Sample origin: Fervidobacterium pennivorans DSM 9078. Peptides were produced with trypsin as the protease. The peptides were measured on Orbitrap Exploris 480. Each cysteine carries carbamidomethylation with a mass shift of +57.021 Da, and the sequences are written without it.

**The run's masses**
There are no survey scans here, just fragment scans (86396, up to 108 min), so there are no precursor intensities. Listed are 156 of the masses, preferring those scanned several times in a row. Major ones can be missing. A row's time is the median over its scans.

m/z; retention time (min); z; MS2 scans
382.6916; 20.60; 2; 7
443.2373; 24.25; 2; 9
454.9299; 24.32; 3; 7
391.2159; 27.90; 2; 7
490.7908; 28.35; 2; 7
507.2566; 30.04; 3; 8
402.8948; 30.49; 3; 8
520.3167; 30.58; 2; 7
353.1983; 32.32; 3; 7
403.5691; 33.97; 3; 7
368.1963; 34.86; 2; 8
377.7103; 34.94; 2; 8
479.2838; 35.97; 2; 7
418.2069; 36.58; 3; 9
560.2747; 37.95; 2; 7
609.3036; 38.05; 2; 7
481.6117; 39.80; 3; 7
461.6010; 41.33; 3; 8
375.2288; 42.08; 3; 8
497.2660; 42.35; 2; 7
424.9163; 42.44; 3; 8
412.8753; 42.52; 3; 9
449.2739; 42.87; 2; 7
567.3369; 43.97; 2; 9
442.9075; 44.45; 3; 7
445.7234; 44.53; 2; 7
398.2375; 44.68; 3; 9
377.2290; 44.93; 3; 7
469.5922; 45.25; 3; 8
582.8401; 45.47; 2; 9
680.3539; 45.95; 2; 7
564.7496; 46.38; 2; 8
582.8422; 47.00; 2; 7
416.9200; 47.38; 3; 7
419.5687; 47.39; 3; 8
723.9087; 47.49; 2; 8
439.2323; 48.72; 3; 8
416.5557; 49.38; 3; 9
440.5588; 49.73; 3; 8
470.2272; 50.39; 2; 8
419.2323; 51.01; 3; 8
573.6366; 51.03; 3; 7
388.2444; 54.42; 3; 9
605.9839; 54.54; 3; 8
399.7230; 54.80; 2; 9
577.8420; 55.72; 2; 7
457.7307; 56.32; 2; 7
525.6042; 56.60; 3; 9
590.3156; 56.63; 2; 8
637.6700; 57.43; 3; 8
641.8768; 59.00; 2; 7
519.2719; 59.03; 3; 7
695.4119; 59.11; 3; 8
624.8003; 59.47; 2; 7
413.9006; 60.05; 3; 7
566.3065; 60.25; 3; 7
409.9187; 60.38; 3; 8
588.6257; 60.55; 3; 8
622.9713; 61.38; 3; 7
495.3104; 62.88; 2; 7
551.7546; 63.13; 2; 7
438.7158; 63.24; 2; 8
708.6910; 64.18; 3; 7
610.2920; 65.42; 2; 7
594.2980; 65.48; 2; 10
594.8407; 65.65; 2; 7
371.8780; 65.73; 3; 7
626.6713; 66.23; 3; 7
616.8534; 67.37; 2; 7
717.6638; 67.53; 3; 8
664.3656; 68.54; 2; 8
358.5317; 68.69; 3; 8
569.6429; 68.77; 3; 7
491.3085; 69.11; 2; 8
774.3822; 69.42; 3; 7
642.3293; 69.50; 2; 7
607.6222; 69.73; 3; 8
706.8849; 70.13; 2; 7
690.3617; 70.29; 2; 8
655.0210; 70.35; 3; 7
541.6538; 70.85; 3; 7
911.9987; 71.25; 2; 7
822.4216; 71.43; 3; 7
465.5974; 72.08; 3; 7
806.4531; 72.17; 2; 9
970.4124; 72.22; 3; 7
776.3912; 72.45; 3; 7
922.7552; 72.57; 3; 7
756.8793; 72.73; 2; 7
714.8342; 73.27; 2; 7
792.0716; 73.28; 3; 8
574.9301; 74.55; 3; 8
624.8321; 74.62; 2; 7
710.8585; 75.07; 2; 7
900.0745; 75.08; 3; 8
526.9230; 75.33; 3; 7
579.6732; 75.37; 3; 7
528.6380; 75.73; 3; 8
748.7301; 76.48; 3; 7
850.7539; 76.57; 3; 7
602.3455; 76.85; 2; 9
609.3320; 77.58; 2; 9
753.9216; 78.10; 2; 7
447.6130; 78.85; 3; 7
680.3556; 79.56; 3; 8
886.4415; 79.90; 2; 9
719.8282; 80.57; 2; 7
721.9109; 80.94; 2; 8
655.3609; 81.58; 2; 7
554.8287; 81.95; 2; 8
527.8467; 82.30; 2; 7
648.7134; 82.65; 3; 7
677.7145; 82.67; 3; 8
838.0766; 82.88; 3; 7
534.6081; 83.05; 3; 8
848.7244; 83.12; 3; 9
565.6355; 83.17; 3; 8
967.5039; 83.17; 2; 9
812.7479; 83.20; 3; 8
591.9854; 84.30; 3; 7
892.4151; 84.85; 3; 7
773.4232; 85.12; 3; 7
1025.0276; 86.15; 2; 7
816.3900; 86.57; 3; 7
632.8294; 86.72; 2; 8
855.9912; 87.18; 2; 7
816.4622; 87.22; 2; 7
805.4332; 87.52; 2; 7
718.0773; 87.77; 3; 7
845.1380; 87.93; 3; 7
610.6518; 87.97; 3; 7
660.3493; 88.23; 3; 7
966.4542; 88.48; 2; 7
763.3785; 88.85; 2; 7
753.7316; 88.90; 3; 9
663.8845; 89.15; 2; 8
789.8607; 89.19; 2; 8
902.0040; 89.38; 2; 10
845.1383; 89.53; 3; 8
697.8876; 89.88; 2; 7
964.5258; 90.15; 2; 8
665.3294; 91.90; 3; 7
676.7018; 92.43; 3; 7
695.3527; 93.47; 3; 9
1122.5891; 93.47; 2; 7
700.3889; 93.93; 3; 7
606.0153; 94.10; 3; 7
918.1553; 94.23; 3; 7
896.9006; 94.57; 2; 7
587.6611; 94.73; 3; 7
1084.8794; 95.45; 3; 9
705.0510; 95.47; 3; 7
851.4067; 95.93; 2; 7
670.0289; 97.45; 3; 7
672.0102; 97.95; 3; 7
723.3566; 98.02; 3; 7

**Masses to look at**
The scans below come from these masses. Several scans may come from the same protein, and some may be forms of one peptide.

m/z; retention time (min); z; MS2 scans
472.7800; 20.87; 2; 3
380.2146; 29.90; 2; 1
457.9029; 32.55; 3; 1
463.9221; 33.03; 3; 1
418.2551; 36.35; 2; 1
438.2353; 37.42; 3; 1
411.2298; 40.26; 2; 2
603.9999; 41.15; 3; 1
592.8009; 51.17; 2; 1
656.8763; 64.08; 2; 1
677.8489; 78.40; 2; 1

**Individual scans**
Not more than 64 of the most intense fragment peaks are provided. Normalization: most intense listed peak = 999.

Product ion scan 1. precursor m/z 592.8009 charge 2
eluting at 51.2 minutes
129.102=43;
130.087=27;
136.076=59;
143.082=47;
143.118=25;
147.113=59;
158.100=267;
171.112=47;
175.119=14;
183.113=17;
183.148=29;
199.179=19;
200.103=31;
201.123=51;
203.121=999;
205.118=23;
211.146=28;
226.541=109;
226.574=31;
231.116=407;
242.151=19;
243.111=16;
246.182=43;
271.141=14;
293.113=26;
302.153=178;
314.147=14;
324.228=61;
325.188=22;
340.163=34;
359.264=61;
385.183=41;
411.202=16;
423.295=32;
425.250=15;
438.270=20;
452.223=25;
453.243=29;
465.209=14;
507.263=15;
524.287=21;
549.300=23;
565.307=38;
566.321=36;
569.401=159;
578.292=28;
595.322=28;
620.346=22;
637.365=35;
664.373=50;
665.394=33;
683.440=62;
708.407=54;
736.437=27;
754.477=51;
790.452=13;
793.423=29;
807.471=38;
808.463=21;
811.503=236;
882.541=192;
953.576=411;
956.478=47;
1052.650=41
Peptide: EVYEVIYNR
How sure: highly likely
Assigned peaks:
- Y immonium, 136.076
- y1, 175.119
- a2, 201.123
- y3, 452.223
- y4, 565.307
- y5, 664.373
- y6, 793.423
- y7, 956.478
Probable co-eluting peptide: MVAAGANPILVK/2 at m/z 592.35, with y1 147.113, b2 231.116, y2 246.182, b3 302.153, y3 359.264, y5 569.401, y6 683.440, y7 754.477, y8 811.503, y9 882.541, y10 953.576

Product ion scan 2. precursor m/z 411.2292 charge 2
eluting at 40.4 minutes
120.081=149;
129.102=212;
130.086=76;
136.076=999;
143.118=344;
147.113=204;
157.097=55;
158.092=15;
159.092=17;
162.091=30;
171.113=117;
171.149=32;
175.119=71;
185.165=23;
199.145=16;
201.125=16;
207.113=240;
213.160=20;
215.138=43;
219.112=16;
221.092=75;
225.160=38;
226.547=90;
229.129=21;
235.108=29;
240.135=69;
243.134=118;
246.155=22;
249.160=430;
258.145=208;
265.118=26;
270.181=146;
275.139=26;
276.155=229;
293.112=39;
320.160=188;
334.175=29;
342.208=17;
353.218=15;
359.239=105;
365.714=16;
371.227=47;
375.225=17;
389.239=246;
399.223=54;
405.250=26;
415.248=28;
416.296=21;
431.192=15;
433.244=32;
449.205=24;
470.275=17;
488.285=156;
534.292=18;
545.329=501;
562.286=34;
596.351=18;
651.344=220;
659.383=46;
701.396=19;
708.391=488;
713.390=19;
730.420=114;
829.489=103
Peptide: GLYEIAR
How sure: almost certain
Assigned peaks:
- Y immonium, 136.076
- a2, 143.118
- y1-NH3, 158.092
- b2, 171.113
- y1, 175.119
- y2-NH3, 229.129
- y2, 246.155
- b3, 334.175
- y3, 359.239
- y4-H2O, 470.275
- y4, 488.285
- y5, 651.344
Probable co-eluting peptide: IYGVLEK/2 at m/z 411.24, with y1 147.113, y2 276.155, y3 389.239, b4 433.244, y5 545.329, y6 708.391

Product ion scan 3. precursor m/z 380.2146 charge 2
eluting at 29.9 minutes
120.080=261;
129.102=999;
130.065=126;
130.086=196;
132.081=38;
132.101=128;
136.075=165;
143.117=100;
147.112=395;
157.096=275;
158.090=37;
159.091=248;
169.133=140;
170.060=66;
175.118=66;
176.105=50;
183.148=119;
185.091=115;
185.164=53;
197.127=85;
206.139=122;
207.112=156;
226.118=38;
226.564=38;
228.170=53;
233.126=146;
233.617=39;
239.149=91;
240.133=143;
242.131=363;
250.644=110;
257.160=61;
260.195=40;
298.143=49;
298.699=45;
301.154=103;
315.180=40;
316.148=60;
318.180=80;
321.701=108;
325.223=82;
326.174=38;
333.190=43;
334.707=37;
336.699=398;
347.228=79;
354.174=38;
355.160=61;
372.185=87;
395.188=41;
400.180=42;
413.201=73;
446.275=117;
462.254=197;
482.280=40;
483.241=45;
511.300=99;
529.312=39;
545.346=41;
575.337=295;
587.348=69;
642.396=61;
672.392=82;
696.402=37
Peptide: SPIDSIK
How sure: almost certain
Assigned peaks:
- y1-H2O, 129.102
- y1-NH3, 130.086
- y1, 147.112
- a2, 157.096
- b2, 185.091
- y2, 260.195
- internal-IDS, 316.148
- y6 2+, 336.699
- y3, 347.228
- b4-H2O, 395.188
- b4, 413.201
- y4, 462.254
- y5, 575.337
- y6, 672.392

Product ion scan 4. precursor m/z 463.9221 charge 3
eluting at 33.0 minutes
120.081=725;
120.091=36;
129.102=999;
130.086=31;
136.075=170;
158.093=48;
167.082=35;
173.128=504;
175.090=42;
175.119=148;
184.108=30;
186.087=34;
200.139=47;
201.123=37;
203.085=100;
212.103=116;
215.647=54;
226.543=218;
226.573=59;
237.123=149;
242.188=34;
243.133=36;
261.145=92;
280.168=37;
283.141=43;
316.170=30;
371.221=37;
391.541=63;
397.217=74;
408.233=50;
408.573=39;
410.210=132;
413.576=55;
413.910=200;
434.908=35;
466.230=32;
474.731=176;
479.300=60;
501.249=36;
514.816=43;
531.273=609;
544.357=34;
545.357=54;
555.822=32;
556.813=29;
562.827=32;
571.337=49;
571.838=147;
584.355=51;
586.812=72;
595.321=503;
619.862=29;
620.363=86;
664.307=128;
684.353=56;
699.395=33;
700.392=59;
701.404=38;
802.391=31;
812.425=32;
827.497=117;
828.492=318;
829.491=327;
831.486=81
Peptide: SLKLEMEEVRR
How sure: almost certain
Assigned peaks:
- y1-NH3, 158.093
- a2, 173.128
- y1, 175.119
- b2, 201.123
- y3 2+, 215.647
- y4 2+, 280.168
- y9 3+, 397.217
- y6 2+, 410.210
- y10 3+, 434.908
- y7 2+, 474.731
- y8 2+, 531.273
- y9-NH3 2+, 586.812
- y9 2+, 595.321
- y6-NH3, 802.391

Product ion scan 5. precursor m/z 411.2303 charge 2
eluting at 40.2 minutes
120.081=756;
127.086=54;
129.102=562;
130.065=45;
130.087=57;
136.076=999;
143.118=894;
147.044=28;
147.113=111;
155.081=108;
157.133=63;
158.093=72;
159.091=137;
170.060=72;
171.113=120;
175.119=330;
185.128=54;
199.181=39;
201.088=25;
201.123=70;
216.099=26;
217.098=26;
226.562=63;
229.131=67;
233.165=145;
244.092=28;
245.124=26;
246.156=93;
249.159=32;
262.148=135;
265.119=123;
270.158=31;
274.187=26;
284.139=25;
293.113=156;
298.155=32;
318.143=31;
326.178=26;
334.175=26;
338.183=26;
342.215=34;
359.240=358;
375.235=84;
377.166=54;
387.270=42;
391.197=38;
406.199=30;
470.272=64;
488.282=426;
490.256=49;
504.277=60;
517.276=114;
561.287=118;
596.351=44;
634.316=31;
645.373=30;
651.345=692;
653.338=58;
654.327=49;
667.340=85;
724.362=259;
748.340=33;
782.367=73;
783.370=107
Same precursor as scan 2 and at about the same time. The peaks in common include that scan's b2, b3, y1, y2, y3, y4 and y5.
Peptide: GLYEIAR
How sure: almost certain
Assigned peaks:
- Y immonium, 136.076
- a2, 143.118
- internal-IA-CO, 157.133
- y1-NH3, 158.093
- b2, 171.113
- y1, 175.119
- internal-IA, 185.128
- y2-NH3, 229.131
- y2, 246.156
- internal-YE-CO, 265.119
- internal-YE, 293.113
- y5 2+, 326.178
- b3, 334.175
- y3-NH3, 342.215
- y3, 359.240
- internal-LYE, 406.199
- y4-H2O, 470.272
- y4, 488.282
- y5-NH3, 634.316
- y5, 651.345

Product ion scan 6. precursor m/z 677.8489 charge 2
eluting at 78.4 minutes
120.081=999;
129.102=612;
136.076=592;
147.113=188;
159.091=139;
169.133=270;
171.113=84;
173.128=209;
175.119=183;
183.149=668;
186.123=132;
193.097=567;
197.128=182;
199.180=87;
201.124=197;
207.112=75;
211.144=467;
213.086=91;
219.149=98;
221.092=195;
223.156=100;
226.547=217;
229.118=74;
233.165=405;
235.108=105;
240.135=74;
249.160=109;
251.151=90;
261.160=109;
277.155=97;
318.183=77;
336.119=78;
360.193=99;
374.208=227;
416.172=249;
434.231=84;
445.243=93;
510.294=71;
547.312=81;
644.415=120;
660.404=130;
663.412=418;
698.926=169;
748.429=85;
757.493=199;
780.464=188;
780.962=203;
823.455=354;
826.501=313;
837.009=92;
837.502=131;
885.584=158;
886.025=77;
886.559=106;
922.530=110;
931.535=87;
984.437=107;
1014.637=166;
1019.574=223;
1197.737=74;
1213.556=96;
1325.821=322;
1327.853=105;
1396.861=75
Peptide: GYDPVYLLEASK
How sure: almost certain
Assigned peaks:
- y1-H2O, 129.102
- Y immonium, 136.076
- y1, 147.113
- a2, 193.097
- b2, 221.092
- b3, 336.119
- internal-PVY, 360.193
- y4, 434.231
- y9 2+, 510.294
- y5, 547.312
- y6, 660.404
- y7, 823.455
- y8, 922.530
- y9, 1019.574
Probable co-eluting peptide: IFPLYAPTIEKIEVLRK/3 at m/z 677.41, with b2 261.160, y5 644.415, y6 757.493, y7 885.584, y8 1014.637, y11 1325.821, y12 1396.861

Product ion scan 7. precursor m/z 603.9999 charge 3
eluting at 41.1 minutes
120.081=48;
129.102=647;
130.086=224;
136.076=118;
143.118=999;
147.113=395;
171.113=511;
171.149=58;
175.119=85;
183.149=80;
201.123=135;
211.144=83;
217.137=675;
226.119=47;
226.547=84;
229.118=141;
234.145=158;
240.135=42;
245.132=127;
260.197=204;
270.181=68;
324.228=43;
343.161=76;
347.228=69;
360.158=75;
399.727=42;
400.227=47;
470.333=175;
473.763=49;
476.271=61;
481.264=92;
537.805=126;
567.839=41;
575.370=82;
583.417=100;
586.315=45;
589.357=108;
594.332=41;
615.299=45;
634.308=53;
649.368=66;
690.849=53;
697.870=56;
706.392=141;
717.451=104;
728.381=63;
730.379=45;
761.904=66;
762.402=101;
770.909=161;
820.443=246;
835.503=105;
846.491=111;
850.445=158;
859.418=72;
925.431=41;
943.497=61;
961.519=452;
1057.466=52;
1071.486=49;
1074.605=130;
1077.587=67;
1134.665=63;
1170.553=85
Peptide: AVVENYGNKHDLPIIK
How sure: almost certain
Assigned peaks:
- y1-H2O, 129.102
- y1-NH3, 130.086
- Y immonium, 136.076
- a2, 143.118
- y1, 147.113
- b2, 171.113
- internal-LP-CO, 183.149
- internal-VE-CO, 201.123
- internal-LP, 211.144
- internal-VE, 229.118
- y2, 260.197
- b3, 270.181
- internal-LPI, 324.228
- internal-VEN, 343.161
- y4, 470.333
- y10 2+, 567.839
- y5, 583.417
- y11 2+, 649.368
- y12-NH3 2+, 697.870
- y12 2+, 706.392
- y13-H2O 2+, 761.904
- y13-NH3 2+, 762.402
- y13 2+, 770.909
- y14 2+, 820.443
- y7, 835.503
- y10, 1134.665

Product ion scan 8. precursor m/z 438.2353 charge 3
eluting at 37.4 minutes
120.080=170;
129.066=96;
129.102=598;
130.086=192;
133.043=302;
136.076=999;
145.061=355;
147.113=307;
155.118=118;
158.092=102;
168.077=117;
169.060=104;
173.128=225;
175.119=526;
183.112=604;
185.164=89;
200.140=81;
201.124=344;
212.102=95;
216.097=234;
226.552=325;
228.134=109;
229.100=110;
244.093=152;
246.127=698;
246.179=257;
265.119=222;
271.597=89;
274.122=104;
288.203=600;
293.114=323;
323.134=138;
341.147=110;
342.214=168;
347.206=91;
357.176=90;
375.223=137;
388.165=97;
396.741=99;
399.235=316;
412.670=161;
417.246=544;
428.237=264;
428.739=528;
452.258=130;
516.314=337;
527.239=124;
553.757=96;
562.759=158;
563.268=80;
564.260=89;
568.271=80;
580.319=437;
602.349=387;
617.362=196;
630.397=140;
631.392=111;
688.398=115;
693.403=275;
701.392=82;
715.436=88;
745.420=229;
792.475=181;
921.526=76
Compared with scan 1, this peptide measures about 128.10 Da heavier. Moved by the same mass: scan 1's y3 to 580.319 (y4 here), y4 to 693.403 (y5 here), y5 to 792.475 (y6 here), y6 to 921.526 (y7 here).
Peptide: EVYEVIYNRK
How sure: almost certain
Assigned peaks:
- y1-H2O, 129.102
- y1-NH3, 130.086
- Y immonium, 136.076
- y1, 147.113
- a2, 201.124
- y5 2+, 347.206
- y6 2+, 396.741
- y7-H2O 2+, 452.258
- y4, 580.319
- y5, 693.403
- y6, 792.475
- y7, 921.526

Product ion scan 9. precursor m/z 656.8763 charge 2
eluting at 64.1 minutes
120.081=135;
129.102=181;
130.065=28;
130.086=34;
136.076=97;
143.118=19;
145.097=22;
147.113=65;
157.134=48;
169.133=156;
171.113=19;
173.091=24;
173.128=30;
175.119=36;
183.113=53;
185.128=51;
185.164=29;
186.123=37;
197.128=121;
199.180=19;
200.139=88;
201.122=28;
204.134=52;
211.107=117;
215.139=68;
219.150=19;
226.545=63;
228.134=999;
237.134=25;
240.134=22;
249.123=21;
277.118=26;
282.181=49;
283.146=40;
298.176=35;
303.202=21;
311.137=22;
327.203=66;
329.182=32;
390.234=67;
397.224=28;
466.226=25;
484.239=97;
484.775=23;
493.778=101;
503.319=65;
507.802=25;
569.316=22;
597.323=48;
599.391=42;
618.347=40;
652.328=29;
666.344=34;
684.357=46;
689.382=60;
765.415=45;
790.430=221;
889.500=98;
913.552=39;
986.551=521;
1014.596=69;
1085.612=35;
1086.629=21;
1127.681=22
Peptide: LNVPVTADISVGK
How sure: almost certain
Assigned peaks:
- y1-H2O, 129.102
- y1-NH3, 130.086
- internal-TA-CO, 145.097
- y1, 147.113
- internal-VP-CO, 169.133
- internal-TA, 173.091
- internal-VT-CO, 173.128
- internal-VT-H2O, 183.113
- y2-H2O, 186.123
- internal-VP, 197.128
- a2, 200.139
- internal-VT, 201.122
- y2, 204.134
- b2-NH3, 211.107
- b2, 228.134
- internal-PVT, 298.176
- y3, 303.202
- b3, 327.203
- y4, 390.234
- internal-PVTAD, 484.239
- y10-H2O 2+, 484.775
- y10 2+, 493.778
- y5, 503.319
- internal-PVTADI, 597.323
- y6, 618.347
- y7, 689.382
- y8, 790.430
- y9, 889.500
- y10, 986.551
- y11, 1085.612

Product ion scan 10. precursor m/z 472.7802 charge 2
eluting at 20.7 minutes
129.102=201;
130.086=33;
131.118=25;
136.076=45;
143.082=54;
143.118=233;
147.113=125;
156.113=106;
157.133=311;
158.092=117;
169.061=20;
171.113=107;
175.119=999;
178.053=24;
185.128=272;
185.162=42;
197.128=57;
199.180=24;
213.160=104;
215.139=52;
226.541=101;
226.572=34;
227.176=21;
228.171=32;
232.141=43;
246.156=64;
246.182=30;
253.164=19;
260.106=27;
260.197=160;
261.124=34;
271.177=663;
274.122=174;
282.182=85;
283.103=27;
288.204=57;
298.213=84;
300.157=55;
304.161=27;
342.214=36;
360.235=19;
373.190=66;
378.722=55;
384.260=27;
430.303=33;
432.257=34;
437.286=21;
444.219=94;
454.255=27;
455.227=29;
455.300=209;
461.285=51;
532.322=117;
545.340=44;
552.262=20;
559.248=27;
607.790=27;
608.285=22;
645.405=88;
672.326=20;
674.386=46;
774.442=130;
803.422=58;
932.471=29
Peptide: GIEIATGKR
How sure: highly likely
Assigned peaks:
- a2, 143.118
- y1-NH3, 158.092
- b2, 171.113
- y1, 175.119
- b3, 300.157
- y3, 360.235
- y7-H2O 2+, 378.722
- y4, 461.285
- y5, 532.322
- y6, 645.405
- y7, 774.442
Probable co-eluting peptide: AIEGNEEEIKER/3 at m/z 472.90, with b2 185.128, y2 304.161, y3 432.257, y4 545.340, y5 674.386, y6 803.422, y7 932.471

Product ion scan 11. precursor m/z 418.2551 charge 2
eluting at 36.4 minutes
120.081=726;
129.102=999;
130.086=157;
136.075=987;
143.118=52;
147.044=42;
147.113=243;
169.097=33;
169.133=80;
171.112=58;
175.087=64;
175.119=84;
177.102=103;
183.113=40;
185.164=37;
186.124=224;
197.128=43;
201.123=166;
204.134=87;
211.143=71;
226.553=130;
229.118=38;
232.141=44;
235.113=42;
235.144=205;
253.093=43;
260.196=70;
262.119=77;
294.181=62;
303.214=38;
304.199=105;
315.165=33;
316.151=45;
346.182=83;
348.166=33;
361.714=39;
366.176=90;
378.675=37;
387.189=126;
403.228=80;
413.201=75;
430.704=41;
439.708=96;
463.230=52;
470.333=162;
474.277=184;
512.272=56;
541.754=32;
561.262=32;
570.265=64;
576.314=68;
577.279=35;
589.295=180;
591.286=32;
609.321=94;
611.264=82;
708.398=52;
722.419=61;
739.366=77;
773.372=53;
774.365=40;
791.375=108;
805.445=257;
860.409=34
Compared with scan 7, the neutral mass is about 974.48 Da lighter. Shared peaks include scan 7's y1, y2 and y4.
Peptide: HDLPIIK
How sure: more likely than not
Assigned peaks:
- y1-H2O, 129.102
- y1-NH3, 130.086
- y1, 147.113
- b2, 253.093
- y2, 260.196
- b3-H2O, 348.166
- b3, 366.176
- b4, 463.230
- y4, 470.333
- b5, 576.314

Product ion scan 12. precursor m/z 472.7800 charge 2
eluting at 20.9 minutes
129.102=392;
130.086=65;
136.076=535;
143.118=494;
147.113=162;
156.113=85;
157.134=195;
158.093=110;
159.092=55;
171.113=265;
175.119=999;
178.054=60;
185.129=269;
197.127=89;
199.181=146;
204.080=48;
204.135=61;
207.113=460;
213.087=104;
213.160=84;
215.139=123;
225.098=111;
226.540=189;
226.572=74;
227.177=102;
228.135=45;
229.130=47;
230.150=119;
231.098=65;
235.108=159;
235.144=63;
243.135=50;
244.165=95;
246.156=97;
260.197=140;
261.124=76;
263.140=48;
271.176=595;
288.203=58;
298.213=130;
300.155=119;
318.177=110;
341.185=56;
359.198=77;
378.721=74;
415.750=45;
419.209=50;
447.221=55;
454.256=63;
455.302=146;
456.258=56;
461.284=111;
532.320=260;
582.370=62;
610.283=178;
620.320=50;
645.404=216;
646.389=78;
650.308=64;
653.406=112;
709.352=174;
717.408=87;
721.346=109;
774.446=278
The same precursor as scan 10 and at about the same time. The peaks in common include scan 10's b2, b3, y1, y4, y5, y6 and y7.
Peptide: GIEIATGKR
How sure: more likely than not
Assigned peaks:
- a2, 143.118
- y1-NH3, 158.093
- b2, 171.113
- y1, 175.119
- b3, 300.155
- y7-H2O 2+, 378.721
- y4, 461.284
- y5, 532.320
- y6, 645.404
- y7, 774.446
Probable co-eluting peptide: AYVYENGK/2 at m/z 472.23, with y1 147.113, y2 204.135, b2 235.108, y3 318.177, y4 447.221, y5 610.283, y6 709.352

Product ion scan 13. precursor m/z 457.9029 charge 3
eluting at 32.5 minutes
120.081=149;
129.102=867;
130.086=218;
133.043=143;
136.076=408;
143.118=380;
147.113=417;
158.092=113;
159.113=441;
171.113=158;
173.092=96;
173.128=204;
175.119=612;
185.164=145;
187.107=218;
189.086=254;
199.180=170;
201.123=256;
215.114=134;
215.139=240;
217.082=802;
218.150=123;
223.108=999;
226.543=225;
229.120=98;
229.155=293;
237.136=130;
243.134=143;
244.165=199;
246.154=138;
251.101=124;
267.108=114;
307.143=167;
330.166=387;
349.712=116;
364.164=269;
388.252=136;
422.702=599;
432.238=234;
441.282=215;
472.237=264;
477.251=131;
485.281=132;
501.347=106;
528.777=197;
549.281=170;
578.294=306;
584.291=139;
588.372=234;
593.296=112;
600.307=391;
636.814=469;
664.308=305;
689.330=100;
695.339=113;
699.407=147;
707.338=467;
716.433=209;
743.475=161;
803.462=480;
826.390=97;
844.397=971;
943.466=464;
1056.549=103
Peptide: VSEIVHETLGCK
How sure: almost certain
Assigned peaks:
- y1-H2O, 129.102
- y1-NH3, 130.086
- C(cam) immonium, 133.043
- y1, 147.113
- a2, 159.113
- b2, 187.107
- y2, 307.143
- internal-SEI, 330.166
- y3, 364.164
- y7 2+, 422.702
- y8 2+, 472.237
- y4, 477.251
- y9 2+, 528.777
- y5, 578.294
- y10-H2O 2+, 584.291
- y10 2+, 593.296
- y11 2+, 636.814
- y6-H2O, 689.330
- y6, 707.338
- y7-H2O, 826.390
- y7, 844.397
- y8, 943.466
- y9, 1056.549

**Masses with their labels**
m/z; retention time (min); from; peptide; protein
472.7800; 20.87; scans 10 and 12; GIEIATGKR; gpsA
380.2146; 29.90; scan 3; SPIDSIK; gpsA
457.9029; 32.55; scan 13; VSEIVHETLGCK; gpsA
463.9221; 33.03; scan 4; SLKLEMEEVRR; gpsA
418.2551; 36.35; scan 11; HDLPIIK (uncertain); gpsA, if the peptide is right
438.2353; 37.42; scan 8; EVYEVIYNRK; gpsA
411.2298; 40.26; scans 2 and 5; GLYEIAR; gpsA
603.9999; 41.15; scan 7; AVVENYGNKHDLPIIK; gpsA
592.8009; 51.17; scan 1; EVYEVIYNR; gpsA
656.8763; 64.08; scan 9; LNVPVTADISVGK; gpsA
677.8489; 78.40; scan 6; GYDPVYLLEASK; gpsA

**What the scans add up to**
- Scans 1, 2, 3, 4, 5, 6, 7, 8, 9, 10 and 13: 10 peptides of Glycerol-3-phosphate dehydrogenase [NAD(P)+] (gpsA, H9UCW9). These scans cover residues 53-65, 99-119, 204-210, 252-263, 274-306 and 312-322 of its 331 residues. Scans 11 and 12 may belong here too.